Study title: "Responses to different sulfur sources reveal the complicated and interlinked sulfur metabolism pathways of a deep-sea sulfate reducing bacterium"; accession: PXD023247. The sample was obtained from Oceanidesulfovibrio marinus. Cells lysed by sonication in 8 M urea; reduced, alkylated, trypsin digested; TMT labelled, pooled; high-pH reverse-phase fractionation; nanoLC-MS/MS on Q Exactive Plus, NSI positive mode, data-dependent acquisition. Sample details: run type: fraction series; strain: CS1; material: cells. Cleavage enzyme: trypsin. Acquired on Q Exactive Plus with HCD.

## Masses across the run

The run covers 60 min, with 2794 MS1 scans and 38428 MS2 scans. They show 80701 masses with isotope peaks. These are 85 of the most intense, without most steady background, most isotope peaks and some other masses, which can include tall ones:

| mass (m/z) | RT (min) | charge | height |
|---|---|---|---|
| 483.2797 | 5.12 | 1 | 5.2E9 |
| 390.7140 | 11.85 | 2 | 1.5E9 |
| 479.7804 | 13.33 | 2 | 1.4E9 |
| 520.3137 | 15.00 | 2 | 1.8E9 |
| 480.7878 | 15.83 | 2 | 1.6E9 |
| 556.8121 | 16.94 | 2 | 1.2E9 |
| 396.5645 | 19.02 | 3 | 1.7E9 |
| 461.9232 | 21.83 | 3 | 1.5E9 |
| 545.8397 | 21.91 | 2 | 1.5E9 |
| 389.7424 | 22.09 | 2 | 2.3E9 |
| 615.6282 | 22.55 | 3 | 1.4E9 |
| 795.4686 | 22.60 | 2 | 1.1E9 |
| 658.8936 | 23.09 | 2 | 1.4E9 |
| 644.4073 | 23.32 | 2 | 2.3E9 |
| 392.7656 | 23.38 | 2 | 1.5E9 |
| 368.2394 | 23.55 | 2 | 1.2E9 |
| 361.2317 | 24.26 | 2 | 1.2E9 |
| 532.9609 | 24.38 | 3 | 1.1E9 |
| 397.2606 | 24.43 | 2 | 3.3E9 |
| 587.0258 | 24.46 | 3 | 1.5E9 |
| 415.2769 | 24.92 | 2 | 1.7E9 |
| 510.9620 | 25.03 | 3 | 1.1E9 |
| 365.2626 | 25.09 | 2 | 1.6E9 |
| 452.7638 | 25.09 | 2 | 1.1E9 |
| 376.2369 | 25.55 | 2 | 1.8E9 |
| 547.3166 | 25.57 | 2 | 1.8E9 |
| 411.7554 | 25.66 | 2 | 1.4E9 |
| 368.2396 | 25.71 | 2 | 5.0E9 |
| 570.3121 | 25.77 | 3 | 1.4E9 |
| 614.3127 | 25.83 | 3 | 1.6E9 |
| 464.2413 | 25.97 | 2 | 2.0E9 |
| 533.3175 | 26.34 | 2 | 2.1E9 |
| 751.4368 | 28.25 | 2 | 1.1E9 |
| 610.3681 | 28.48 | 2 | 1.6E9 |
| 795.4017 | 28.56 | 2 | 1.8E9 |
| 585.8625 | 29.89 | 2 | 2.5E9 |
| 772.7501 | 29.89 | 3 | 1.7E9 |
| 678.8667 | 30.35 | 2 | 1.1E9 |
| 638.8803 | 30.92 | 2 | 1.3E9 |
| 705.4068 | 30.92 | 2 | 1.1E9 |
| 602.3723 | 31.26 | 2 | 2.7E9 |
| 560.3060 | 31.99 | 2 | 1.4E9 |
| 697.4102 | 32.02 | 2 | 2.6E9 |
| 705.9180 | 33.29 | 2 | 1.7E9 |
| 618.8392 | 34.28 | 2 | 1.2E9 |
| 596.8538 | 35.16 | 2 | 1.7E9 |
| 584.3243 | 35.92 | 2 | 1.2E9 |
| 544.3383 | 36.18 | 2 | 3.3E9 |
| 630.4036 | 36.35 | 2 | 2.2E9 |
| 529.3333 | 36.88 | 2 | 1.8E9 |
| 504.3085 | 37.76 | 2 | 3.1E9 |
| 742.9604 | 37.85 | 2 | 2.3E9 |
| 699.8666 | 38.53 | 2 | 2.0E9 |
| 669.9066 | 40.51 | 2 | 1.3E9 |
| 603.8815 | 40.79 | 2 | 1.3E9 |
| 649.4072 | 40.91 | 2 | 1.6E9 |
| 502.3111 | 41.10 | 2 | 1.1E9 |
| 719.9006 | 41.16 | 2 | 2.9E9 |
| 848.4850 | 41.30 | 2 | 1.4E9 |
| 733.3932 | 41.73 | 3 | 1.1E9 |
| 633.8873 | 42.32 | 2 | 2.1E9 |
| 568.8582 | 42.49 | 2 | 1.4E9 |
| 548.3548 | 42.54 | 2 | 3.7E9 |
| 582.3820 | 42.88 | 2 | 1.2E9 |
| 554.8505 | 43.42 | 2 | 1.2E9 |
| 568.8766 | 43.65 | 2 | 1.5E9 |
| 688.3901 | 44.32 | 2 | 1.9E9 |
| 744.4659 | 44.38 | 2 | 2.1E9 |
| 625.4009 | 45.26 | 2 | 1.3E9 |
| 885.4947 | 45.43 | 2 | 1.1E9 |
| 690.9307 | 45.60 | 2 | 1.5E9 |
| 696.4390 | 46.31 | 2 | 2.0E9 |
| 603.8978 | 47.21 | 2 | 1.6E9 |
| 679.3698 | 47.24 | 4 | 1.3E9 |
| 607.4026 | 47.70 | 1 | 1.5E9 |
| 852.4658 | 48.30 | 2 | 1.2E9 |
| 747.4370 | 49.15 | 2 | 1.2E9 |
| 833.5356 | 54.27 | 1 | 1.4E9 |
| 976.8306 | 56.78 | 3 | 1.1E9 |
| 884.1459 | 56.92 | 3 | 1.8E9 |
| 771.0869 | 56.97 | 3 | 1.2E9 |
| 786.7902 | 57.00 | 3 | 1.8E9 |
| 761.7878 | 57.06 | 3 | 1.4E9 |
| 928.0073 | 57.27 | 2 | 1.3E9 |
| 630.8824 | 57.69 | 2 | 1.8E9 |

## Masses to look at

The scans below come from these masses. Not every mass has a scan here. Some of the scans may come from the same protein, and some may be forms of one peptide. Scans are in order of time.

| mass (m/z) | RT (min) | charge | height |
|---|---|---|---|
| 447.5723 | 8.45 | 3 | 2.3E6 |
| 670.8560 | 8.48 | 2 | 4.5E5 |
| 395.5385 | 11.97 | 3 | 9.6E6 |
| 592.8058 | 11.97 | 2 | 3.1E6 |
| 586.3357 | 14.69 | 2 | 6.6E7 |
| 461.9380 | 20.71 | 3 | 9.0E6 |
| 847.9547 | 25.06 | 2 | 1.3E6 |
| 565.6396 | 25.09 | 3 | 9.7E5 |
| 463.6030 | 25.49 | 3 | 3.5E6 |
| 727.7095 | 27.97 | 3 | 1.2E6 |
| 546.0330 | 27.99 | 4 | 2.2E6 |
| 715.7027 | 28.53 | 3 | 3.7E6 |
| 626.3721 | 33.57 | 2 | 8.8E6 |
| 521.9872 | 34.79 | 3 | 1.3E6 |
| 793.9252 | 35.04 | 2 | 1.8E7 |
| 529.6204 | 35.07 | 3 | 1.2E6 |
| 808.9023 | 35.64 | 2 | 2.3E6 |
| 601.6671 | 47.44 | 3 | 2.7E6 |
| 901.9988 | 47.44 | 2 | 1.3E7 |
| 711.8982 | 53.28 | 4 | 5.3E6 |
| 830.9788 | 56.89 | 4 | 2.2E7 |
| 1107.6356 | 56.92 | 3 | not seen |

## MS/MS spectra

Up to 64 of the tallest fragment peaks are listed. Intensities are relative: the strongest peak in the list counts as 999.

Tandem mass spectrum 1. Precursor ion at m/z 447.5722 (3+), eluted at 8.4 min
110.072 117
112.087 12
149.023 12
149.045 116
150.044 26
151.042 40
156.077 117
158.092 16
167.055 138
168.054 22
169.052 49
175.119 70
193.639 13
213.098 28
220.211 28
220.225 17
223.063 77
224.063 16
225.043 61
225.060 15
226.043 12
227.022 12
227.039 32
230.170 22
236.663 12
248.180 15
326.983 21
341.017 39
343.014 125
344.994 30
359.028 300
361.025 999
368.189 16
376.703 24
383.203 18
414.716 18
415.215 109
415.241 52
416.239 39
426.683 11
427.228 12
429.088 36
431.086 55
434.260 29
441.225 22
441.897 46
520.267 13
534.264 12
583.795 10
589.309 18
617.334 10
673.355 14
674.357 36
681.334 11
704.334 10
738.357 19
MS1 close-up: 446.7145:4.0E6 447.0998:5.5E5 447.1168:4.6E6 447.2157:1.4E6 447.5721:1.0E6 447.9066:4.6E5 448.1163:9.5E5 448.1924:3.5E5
Ranking:
1. (tmt)-RNHDEWVR: probable
Fragment assignments: y1 = 175.119 | y4 = 589.309 | y5 = 704.334 | b1^2+ = 193.639 | b4^2+ = 376.703 | b5^2+ = 441.225 | b6^2+ = 534.264 | b7^2+ = 583.795 | y1-17 = 158.092 | b4-17^2+ = 368.189 | parent-17^3+ = 441.897 | immonium H = 110.072 | immonium R-17 = 112.087 | tag ion = 230.170

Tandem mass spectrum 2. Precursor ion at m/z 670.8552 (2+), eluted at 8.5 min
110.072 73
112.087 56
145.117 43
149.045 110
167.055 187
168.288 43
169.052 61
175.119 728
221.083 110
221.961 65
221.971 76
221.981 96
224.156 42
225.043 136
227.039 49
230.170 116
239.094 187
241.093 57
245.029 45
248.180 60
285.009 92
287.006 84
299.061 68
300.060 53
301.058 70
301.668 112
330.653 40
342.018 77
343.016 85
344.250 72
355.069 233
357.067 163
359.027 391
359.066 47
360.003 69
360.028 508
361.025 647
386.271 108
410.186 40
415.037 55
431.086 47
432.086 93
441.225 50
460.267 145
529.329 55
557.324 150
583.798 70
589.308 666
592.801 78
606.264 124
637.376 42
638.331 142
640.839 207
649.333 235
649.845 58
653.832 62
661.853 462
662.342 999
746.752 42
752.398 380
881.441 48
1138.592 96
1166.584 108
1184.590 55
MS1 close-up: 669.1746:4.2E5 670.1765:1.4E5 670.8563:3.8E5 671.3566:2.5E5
Same neutral mass as scan 1, at another charge and at about the same time. The peaks in common include that scan's b5^2+, b7^2+, y1 and y4.
Ranking:
1. (tmt)-RNHDEWVR: probable
Fragment assignments: y1 = 175.119 | y3 = 460.267 | y4 = 589.308 | b1 = 386.271 | b3 = 637.376 | b4 = 752.398 | b5 = 881.441 | b5^2+ = 441.225 | b7 = 1166.584 | b7^2+ = 583.798 | a7 = 1138.592 | parent-18^2+ = 661.853 | parent-17^2+ = 662.342 | immonium H = 110.072 | immonium R-17 = 112.087 | tag ion = 230.170

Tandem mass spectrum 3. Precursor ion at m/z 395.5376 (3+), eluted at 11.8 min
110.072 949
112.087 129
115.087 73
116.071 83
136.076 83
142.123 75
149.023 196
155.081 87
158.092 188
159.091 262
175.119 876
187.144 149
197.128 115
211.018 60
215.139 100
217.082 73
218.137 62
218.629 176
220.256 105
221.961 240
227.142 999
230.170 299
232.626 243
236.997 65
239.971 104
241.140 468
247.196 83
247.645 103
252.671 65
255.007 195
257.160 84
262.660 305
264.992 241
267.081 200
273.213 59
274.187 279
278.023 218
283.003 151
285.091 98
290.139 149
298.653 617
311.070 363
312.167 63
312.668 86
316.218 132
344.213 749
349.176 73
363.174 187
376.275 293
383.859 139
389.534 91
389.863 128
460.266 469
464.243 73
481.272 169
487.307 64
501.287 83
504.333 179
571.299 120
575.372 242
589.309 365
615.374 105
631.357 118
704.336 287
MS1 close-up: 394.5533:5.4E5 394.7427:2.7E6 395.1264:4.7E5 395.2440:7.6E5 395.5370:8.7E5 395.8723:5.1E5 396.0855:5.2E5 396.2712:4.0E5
Relative to scan 1, the neutral mass is about 156.10 Da lighter. The peaks in common include that scan's y1, y4 and y5. Shifted by that mass, divided by the ion's charge: scan 1's b4^2+ to 298.653 (b3^2+ here), b5^2+ to 363.174 (b4^2+ here).
Ranking:
1. (tmt)-NHDEWVR: secure
Fragment assignments: y1 = 175.119 | y2 = 274.187 | y3 = 460.266 | y4 = 589.309 | y5 = 704.336 | b1 = 344.213 | b2 = 481.272 | b2^2+ = 241.140 | b3^2+ = 298.653 | b4^2+ = 363.174 | y1-17 = 158.092 | y2-17 = 257.160 | y4-18 = 571.299 | b2-17 = 464.243 | b2-17^2+ = 232.626 | b3-17^2+ = 290.139 | a1 = 316.218 | parent-18^3+ = 389.534 | parent-17^3+ = 389.863 | immonium H = 110.072 | immonium R-17 = 112.087 | immonium W = 159.091 | tag ion = 230.170

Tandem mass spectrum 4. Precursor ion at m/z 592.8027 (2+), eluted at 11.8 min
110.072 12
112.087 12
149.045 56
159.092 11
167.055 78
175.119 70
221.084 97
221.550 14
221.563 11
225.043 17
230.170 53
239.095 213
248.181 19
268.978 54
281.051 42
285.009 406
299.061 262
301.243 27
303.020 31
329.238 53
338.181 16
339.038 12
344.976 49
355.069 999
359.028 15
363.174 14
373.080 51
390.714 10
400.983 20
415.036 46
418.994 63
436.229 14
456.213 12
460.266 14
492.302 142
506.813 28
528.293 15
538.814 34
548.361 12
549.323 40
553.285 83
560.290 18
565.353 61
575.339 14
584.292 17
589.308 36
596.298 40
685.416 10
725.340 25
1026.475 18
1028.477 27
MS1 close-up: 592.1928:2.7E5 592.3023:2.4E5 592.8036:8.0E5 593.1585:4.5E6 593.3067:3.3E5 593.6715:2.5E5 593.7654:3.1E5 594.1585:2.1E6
The same neutral mass as scan 3, in a different charge state and at about the same time. Recurring here: scan 3's b4^2+, y1, y3 and y4.
Ranking:
1. (tmt)-NHDEWVR: probable
Fragment assignments: y1 = 175.119 | y3 = 460.266 | y4 = 589.308 | b3 = 596.298 | b4 = 725.340 | b4^2+ = 363.174 | b5^2+ = 456.213 | parent-17^2+ = 584.292 | immonium H = 110.072 | immonium R-17 = 112.087 | immonium W = 159.092 | tag ion = 230.170

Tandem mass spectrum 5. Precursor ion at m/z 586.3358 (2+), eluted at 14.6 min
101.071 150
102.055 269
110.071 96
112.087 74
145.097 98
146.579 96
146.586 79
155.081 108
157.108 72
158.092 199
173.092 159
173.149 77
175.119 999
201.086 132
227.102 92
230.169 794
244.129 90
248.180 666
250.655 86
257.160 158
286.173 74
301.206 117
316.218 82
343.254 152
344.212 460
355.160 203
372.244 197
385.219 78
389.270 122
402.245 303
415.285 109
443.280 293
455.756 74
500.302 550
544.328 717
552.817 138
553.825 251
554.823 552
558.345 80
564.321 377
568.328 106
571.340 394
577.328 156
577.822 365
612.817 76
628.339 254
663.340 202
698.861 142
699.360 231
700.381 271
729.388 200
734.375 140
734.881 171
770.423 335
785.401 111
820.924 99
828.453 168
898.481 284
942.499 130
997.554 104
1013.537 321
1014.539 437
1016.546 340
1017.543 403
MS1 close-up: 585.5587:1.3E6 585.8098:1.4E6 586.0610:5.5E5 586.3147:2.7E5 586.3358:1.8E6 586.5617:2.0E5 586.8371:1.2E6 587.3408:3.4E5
Ranking:
1. (tmt)-NVTPEQVR: secure
Fragment assignments: y1 = 175.119 | y3 = 402.245 | y5 = 628.339 | y6 = 729.388 | y7 = 828.453 | b1 = 344.212 | b2 = 443.280 | b3 = 544.328 | b5 = 770.423 | b6 = 898.481 | b7 = 997.554 | y1-18 = 157.108 | y1-17 = 158.092 | y2-17 = 257.160 | y3-17 = 385.219 | a1 = 316.218 | a2 = 415.285 | parent-18^2+ = 577.328 | parent-17^2+ = 577.822 | internal-PEQ = 355.160 | immonium Q = 101.071 | immonium E = 102.055 | immonium R-17 = 112.087 | tag ion = 230.169

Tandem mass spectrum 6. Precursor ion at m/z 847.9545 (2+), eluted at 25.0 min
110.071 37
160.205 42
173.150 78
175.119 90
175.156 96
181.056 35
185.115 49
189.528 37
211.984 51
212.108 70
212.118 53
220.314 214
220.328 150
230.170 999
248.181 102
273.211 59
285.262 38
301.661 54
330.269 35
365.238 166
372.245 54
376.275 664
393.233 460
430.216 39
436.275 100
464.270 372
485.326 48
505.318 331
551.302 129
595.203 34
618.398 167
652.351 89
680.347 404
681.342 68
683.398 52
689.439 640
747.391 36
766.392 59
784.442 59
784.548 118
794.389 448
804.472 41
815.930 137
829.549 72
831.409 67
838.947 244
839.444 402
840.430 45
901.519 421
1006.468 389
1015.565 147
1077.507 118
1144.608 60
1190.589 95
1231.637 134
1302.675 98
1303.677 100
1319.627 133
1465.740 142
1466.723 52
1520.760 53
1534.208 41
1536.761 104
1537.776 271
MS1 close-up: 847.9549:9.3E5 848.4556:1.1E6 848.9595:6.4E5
Ranking:
1. (tmt)-YASENPDAIEK(tmt): secure
Fragment assignments: y1 = 376.275 | y2 = 505.318 | y3 = 618.398 | y4 = 689.439 | y5 = 804.472 | y6 = 901.519 | y7 = 1015.565 | y8 = 1144.608 | y9 = 1231.637 | y10 = 1302.675 | b1 = 393.233 | b2 = 464.270 | b3 = 551.302 | b4 = 680.347 | b5 = 794.389 | b7 = 1006.468 | b8 = 1077.507 | b9 = 1190.589 | b10 = 1319.627 | a1 = 365.238 | a2 = 436.275 | a4 = 652.351 | a5 = 766.392 | parent-18^2+ = 838.947 | parent-17^2+ = 839.444 | tag ion = 230.170 | y10 isotope = 1303.677

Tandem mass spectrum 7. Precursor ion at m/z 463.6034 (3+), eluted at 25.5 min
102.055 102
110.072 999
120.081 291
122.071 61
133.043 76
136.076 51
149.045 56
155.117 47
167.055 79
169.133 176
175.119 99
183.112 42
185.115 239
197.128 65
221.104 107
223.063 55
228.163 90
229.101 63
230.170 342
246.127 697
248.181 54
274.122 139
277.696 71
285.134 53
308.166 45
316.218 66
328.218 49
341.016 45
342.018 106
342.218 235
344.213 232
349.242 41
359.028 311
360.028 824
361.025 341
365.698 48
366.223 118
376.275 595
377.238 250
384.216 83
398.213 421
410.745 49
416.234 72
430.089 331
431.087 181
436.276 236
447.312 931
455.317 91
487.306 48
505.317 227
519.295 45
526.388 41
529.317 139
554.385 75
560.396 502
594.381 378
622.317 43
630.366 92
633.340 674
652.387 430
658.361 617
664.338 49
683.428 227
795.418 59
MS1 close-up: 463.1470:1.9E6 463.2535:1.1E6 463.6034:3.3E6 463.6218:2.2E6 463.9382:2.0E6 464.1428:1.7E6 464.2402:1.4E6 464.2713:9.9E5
Ranking:
1. (tmt)-EGLEHFAK(tmt): secure
Fragment assignments: y1 = 376.275 | y2 = 447.312 | y3 = 594.381 | y4^2+ = 366.223 | b2 = 416.234 | b3 = 529.317 | b4 = 658.361 | b5 = 795.418 | b5^2+ = 398.213 | a4 = 630.366 | immonium E = 102.055 | immonium H = 110.072 | immonium F = 120.081 | tag ion = 230.170

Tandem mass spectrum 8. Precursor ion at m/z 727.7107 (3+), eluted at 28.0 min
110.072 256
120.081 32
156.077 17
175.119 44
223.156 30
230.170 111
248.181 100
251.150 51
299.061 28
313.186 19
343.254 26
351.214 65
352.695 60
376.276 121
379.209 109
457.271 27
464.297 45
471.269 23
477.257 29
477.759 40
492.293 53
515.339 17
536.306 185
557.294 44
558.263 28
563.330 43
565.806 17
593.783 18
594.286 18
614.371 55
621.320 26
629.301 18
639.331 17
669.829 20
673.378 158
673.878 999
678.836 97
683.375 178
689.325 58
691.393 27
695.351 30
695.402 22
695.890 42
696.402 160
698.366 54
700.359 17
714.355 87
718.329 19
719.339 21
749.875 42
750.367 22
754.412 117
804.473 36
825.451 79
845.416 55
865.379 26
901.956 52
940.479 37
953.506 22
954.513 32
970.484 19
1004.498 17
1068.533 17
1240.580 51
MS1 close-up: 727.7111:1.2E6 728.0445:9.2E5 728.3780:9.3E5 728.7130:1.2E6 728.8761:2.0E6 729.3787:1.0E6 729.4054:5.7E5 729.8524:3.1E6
Ranking:
1. AGLHLAQLHGDQDAAFC(cam)K(tmt): secure
Fragment assignments: y1 = 376.276 | y2 = 536.306 | y3 = 683.375 | y4 = 754.412 | y5 = 825.451 | y6 = 940.479 | y7 = 1068.533 | y9 = 1240.580 | y10^2+ = 689.325 | y13^2+ = 845.416 | y14^2+ = 901.956 | y15^2+ = 970.484 | b4 = 379.209 | b5 = 492.293 | b6 = 563.330 | b7 = 691.393 | b8 = 804.473 | b9^2+ = 471.269 | b11^2+ = 557.294 | b12^2+ = 621.320 | b13^2+ = 678.836 | b14^2+ = 714.355 | b15^2+ = 749.875 | b7-18 = 673.378 | b13-18^2+ = 669.829 | a4 = 351.214 | a5 = 464.297 | internal-LH-28 = 223.156 | internal-LH = 251.150 | internal-LAQ = 313.186 | immonium H = 110.072 | immonium F = 120.081 | tag ion = 230.170

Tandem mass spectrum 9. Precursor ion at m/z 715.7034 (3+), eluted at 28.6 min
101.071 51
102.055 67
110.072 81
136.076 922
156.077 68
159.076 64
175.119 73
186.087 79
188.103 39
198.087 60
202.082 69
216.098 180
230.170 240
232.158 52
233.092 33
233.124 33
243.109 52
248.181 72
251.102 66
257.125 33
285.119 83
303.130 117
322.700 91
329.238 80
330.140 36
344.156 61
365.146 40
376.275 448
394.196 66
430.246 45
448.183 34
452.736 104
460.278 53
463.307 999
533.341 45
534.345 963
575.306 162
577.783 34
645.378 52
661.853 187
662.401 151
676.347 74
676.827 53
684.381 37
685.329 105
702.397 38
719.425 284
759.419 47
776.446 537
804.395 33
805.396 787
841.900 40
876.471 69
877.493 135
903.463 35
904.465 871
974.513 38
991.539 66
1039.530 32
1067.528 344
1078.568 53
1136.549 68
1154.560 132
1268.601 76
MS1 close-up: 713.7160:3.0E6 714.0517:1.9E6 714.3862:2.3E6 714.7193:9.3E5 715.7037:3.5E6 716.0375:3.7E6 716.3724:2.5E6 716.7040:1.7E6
Ranking: no peptide assigned

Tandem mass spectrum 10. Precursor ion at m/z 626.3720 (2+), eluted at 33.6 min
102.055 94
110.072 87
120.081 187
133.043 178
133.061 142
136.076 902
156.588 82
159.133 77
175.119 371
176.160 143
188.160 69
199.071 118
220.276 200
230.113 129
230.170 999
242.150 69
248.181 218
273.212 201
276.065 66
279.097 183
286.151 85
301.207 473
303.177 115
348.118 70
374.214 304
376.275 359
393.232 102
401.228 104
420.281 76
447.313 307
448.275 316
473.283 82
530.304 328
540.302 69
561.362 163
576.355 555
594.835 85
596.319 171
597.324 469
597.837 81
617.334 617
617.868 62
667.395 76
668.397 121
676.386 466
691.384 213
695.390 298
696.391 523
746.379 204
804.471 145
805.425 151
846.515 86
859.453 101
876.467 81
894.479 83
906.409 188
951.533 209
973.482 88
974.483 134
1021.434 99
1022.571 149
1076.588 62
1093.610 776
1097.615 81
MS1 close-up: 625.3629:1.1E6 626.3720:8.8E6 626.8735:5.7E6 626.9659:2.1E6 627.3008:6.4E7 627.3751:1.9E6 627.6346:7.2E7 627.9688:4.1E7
Ranking:
1. (tmt)-AFLDEAK(tmt): secure
Fragment assignments: y1 = 376.275 | y2 = 447.313 | y3 = 576.355 | y4 = 691.384 | y5 = 804.471 | y6 = 951.533 | b1 = 301.207 | b2 = 448.275 | b3 = 561.362 | b4 = 676.386 | b5 = 805.425 | b6 = 876.467 | a1 = 273.212 | a2 = 420.281 | immonium E = 102.055 | immonium F = 120.081 | tag ion = 230.170
Likely interfering peptide: (tmt)-YFGVYDC(cam)ESGVAQR, charge 3, m/z 627.30; its peaks: y1 = 175.119 | y2 = 303.177 | y3 = 374.214 | y4 = 473.283 | y5 = 530.304 | b2 = 540.302 | b3 = 597.324 | y6 = 617.334 | b4 = 696.391 | y7 = 746.379 | b5 = 859.453 | y8 = 906.409 | b6 = 974.483 | y9 = 1021.434

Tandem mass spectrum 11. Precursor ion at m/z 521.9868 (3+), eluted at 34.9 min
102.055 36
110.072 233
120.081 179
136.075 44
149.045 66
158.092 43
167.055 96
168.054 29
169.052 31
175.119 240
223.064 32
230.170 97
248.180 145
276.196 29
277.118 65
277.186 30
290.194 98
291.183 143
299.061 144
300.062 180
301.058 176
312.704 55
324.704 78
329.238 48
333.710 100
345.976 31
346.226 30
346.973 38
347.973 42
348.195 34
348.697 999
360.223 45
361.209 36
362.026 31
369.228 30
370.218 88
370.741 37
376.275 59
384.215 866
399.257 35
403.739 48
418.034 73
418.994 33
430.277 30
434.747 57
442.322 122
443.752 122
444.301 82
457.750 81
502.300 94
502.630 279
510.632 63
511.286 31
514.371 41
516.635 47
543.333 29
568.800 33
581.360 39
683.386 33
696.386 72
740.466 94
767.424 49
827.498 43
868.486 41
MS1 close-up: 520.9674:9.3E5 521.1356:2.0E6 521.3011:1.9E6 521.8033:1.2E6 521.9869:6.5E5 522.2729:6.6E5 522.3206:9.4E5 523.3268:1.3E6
Ranking:
1. (tmt)-VLHSASPEILIR: secure
Fragment assignments: y1 = 175.119 | y4 = 514.371 | y6 = 740.466 | y6^2+ = 370.741 | y7 = 827.498 | b1 = 329.238 | b2 = 442.322 | b3^2+ = 290.194 | b4^2+ = 333.710 | b5^2+ = 369.228 | y1-17 = 158.092 | b4-18^2+ = 324.704 | b5-18^2+ = 360.223 | b6-18^2+ = 403.739 | immonium E = 102.055 | immonium H = 110.072 | tag ion = 230.170

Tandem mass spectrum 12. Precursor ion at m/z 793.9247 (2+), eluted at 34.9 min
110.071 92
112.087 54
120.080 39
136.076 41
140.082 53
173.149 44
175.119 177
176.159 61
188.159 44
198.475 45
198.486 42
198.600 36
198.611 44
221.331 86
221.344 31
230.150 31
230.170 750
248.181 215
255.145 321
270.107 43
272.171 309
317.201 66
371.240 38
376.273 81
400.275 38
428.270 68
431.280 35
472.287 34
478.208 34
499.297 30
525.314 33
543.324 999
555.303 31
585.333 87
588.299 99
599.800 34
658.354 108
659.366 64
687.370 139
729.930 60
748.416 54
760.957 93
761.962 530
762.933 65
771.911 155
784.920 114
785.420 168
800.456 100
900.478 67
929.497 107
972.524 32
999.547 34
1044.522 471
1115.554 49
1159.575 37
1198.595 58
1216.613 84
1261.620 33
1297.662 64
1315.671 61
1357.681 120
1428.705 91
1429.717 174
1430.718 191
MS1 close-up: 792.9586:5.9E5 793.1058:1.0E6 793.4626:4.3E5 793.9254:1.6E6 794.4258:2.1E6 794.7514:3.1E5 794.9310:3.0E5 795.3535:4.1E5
Ranking:
1. (tmt)-PTC(cam)VLEDATVPR: secure
Fragment assignments: y1 = 175.119 | y2 = 272.171 | y3 = 371.240 | y4 = 472.287 | y5 = 543.324 | y6 = 658.354 | y8 = 900.478 | y9 = 999.547 | y10 = 1159.575 | b2 = 428.270 | b3 = 588.299 | b4 = 687.370 | b5 = 800.456 | b6 = 929.497 | b7 = 1044.522 | b8 = 1115.554 | b9 = 1216.613 | b10 = 1315.671 | y2-17 = 255.145 | y5-18 = 525.314 | b9-18 = 1198.595 | b10-18 = 1297.662 | a2 = 400.275 | parent-18^2+ = 784.920 | immonium R-17 = 112.087 | tag ion = 230.170 | parent-18^2+ isotope = 785.420

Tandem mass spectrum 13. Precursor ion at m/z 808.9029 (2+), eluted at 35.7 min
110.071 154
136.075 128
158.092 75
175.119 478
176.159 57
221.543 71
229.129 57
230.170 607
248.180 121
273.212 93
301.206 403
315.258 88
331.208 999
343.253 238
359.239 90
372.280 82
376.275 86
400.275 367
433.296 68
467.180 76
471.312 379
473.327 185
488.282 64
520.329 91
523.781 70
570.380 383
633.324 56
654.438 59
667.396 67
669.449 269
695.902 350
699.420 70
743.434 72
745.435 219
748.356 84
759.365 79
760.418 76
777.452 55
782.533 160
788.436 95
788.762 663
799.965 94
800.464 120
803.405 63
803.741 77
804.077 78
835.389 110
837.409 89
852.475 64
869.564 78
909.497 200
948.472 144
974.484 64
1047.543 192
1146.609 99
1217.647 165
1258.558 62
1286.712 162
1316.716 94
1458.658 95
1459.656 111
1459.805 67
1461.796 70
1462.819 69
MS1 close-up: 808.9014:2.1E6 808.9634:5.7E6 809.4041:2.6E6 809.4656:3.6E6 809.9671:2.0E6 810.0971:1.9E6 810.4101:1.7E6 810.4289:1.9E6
Ranking:
1. (tmt)-GSGAMFGYEEIAR: probable
Fragment assignments: y1 = 175.119 | y3 = 359.239 | y4 = 488.282 | b5 = 633.324 | b7 = 837.409 | b10 = 1258.558 | y1-17 = 158.092 | y2-17 = 229.129 | immonium Y = 136.075 | tag ion = 230.170
Likely interfering peptide: (tmt)-AVAVVLSGTGSDGVR, charge 2, m/z 808.96; its peaks: y3 = 331.208 | b2 = 400.275 | b3 = 471.312 | b4 = 570.380 | b5 = 669.449 | y8 = 748.356 | b6 = 782.533 | y9 = 835.389 | b7 = 869.564 | y10 = 948.472 | y11 = 1047.543 | y12 = 1146.609 | y13 = 1217.647 | b12 = 1286.712 | y14 = 1316.716

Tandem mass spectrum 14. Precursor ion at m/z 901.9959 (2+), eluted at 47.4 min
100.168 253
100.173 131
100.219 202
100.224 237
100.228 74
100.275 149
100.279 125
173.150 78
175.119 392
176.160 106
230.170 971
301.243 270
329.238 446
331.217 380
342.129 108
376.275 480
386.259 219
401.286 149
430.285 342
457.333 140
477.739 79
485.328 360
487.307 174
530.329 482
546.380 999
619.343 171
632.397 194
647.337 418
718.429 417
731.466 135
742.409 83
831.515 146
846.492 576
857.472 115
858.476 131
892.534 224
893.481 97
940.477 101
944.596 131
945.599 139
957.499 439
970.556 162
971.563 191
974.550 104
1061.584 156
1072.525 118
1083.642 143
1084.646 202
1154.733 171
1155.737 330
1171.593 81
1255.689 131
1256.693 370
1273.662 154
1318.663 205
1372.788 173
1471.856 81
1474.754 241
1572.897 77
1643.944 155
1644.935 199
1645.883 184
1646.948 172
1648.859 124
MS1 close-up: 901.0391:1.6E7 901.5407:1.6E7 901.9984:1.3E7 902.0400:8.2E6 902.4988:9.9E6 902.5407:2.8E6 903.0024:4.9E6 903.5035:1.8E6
Ranking:
1. (tmt)-VGVFVDQSPDEILR: secure
Fragment assignments: y1 = 175.119 | y3 = 401.286 | y4 = 530.329 | y6 = 742.409 | y8 = 957.499 | y9 = 1072.525 | y10 = 1171.593 | y11 = 1318.663 | y13 = 1474.754 | b1 = 329.238 | b2 = 386.259 | b3 = 485.328 | b4 = 632.397 | b5 = 731.466 | b6 = 846.492 | b7 = 974.550 | b8 = 1061.584 | b10 = 1273.662 | y8-17 = 940.477 | a1 = 301.243 | a3 = 457.333 | parent-17^2+ = 893.481 | internal-PDE = 342.129 | tag ion = 230.170

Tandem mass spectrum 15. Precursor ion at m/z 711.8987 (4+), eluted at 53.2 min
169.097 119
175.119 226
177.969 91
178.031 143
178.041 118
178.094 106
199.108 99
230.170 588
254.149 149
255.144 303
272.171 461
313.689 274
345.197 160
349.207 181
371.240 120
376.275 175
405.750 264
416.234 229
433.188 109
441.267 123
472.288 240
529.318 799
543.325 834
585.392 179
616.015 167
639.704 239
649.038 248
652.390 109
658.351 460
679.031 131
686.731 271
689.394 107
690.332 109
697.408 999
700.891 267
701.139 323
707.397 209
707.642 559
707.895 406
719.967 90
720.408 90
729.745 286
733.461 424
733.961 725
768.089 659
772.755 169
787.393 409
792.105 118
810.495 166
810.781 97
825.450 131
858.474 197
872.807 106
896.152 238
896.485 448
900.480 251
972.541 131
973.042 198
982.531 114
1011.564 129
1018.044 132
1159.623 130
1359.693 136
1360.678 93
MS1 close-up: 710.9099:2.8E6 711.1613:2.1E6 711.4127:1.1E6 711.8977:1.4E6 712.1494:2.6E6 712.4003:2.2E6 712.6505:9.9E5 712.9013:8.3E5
Ranking: no reliable match

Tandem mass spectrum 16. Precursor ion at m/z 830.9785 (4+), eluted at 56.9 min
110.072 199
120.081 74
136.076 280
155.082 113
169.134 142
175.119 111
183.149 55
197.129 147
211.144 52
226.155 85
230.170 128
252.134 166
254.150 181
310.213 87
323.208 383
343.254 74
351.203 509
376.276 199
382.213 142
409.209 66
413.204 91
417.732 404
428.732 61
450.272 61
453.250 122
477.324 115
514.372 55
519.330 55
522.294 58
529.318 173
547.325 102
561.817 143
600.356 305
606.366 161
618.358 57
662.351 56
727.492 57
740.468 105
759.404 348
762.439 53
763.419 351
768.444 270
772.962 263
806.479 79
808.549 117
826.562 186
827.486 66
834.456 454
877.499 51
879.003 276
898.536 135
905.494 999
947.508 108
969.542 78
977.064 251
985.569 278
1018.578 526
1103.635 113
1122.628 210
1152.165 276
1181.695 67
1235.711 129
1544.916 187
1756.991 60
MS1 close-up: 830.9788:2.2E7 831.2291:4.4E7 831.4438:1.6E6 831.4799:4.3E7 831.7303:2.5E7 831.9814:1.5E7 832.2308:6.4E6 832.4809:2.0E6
Against scan 11, this peptide measures about 1756.95 Da heavier. Recurring here: scan 11's y1, y4 and y6.
Ranking:
1. (tmt)-IADAYAALPPGVPVPDPLVLHSASPEILIR: secure
Fragment assignments: y1 = 175.119 | y4 = 514.372 | y6 = 740.468 | y8 = 898.536 | y9 = 985.569 | y10 = 1122.628 | y10^2+ = 561.817 | y11 = 1235.711 | y11^2+ = 618.358 | y14 = 1544.916 | y14^2+ = 772.962 | y16 = 1756.991 | y16^2+ = 879.003 | y18^2+ = 977.064 | y21^2+ = 1103.635 | y22^2+ = 1152.165 | y22^3+ = 768.444 | b1 = 343.254 | b3 = 529.318 | b4 = 600.356 | b5 = 763.419 | b6 = 834.456 | b7 = 905.494 | b8 = 1018.578 | a7 = 877.499 | internal-PG = 155.082 | internal-VP-28 = 169.134 | internal-LP-28 = 183.149 | internal-VP = 197.129 | internal-LP = 211.144 | internal-PPG = 252.134 | internal-PGV = 254.150 | internal-PLV = 310.213 | internal-PPGV = 351.203 | internal-PVPD = 409.209 | internal-PGVPV = 450.272 | internal-PDPLV = 522.294 | internal-PPGVPV = 547.325 | immonium H = 110.072 | immonium Y = 136.076 | tag ion = 230.170

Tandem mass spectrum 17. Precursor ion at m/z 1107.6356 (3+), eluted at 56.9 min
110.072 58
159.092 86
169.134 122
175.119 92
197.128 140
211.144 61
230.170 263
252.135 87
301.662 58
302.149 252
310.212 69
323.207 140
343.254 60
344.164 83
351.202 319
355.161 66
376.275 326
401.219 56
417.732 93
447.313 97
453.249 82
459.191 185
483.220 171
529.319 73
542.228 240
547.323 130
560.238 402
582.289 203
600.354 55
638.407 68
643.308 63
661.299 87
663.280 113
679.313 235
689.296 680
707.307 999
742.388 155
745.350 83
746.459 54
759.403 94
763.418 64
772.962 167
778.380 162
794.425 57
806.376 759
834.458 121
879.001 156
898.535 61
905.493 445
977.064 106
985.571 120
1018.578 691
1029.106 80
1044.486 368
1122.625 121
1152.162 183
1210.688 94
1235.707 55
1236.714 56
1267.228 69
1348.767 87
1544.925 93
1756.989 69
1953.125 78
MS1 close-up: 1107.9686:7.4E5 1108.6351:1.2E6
Same neutral mass as scan 16, in a different charge state and at about the same time. Recurring here: scan 16's y10, y11, y14, y14^2+, y16, y16^2+, y18^2+ and y22^2+.
Ranking:
1. (tmt)-IADAYAALPPGVPVPDPLVLHSASPEILIR: secure
Fragment assignments: y1 = 175.119 | y8 = 898.535 | y9 = 985.571 | y10 = 1122.625 | y11 = 1235.707 | y14 = 1544.925 | y14^2+ = 772.962 | y16 = 1756.989 | y16^2+ = 879.001 | y18 = 1953.125 | y18^2+ = 977.064 | y22^2+ = 1152.162 | b1 = 343.254 | b3 = 529.319 | b4 = 600.354 | b5 = 763.418 | b6 = 834.458 | b7 = 905.493 | b8 = 1018.578 | internal-PPG = 252.135 | internal-PLV = 310.212 | internal-PPGV = 351.202 | internal-PPGVPV = 547.323 | immonium H = 110.072 | tag ion = 230.170 | y11 isotope = 1236.714

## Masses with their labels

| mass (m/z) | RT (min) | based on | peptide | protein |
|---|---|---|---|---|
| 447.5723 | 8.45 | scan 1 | (tmt)-RNHDEWVR | FAD-binding protein (A0A6P1ZFW2) |
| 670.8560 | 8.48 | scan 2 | (tmt)-RNHDEWVR | FAD-binding protein (A0A6P1ZFW2) |
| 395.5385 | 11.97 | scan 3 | (tmt)-NHDEWVR | FAD-binding protein (A0A6P1ZFW2) |
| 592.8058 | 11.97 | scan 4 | (tmt)-NHDEWVR | FAD-binding protein (A0A6P1ZFW2) |
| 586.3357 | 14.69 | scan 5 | (tmt)-NVTPEQVR | trpF |
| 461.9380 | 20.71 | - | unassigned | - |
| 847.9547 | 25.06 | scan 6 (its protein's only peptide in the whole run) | (tmt)-YASENPDAIEK(tmt) | PilZ domain-containing protein (A0A6P1ZFC7) (rests on one peptide) |
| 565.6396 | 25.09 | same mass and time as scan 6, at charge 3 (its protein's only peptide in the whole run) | (tmt)-YASENPDAIEK(tmt) | PilZ domain-containing protein (A0A6P1ZFC7) (rests on one peptide) |
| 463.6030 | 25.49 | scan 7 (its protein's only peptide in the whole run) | (tmt)-EGLEHFAK(tmt) | Uncharacterized protein (A0A6P1ZGR8) (rests on one peptide) |
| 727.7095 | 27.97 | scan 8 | AGLHLAQLHGDQDAAFC(cam)K(tmt) | trpF |
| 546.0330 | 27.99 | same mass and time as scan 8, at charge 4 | AGLHLAQLHGDQDAAFC(cam)K(tmt) | trpF |
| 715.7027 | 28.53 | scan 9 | unassigned | - |
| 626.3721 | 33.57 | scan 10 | (tmt)-AFLDEAK(tmt) | Chemotaxis protein CheA (A0A6P1ZHJ7) |
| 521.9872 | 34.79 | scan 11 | (tmt)-VLHSASPEILIR | Alkylhydroperoxidase family enzyme, contains CxxC motif (A0A6P1ZDI2) |
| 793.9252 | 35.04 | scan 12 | (tmt)-PTC(cam)VLEDATVPR | FAD-binding protein (A0A6P1ZFW2) |
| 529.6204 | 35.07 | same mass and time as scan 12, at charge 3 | (tmt)-PTC(cam)VLEDATVPR | FAD-binding protein (A0A6P1ZFW2) |
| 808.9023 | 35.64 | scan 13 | (tmt)-GSGAMFGYEEIAR | Chemotaxis protein CheA (A0A6P1ZHJ7) |
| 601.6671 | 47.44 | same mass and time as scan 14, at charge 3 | (tmt)-VGVFVDQSPDEILR | trpF |
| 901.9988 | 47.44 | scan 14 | (tmt)-VGVFVDQSPDEILR | trpF |
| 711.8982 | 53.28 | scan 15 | unassigned | - |
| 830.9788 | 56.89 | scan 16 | (tmt)-IADAYAALPPGVPVPDPLVLHSASPEILIR | Alkylhydroperoxidase family enzyme, contains CxxC motif (A0A6P1ZDI2) |
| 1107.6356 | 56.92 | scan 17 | (tmt)-IADAYAALPPGVPVPDPLVLHSASPEILIR | Alkylhydroperoxidase family enzyme, contains CxxC motif (A0A6P1ZDI2) |

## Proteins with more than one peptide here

- Scans 1, 2, 3, 4 and 12: 3 peptides of FAD-binding protein (DQK91_10490, A0A6P1ZFW2). These scans cover residues 335-346 and 387-394 of its 463 residues.
- Scans 5, 8 and 14: 3 peptides of N-(5'-phosphoribosyl)anthranilate isomerase (trpF, A0A6P1ZNW3). These scans cover residues 42-49, 59-72 and 77-94 of its 222 residues.
- Scans 10 and 13: 2 peptides of Chemotaxis protein CheA (DQK91_11015, A0A6P1ZHJ7). These scans cover residues 10-16 and 51-63 of its 697 residues.
- Scans 11, 16 and 17: 2 peptides of Alkylhydroperoxidase family enzyme, contains CxxC motif (DQK91_15660, A0A6P1ZDI2). These scans cover residues 15-44 of its 176 residues.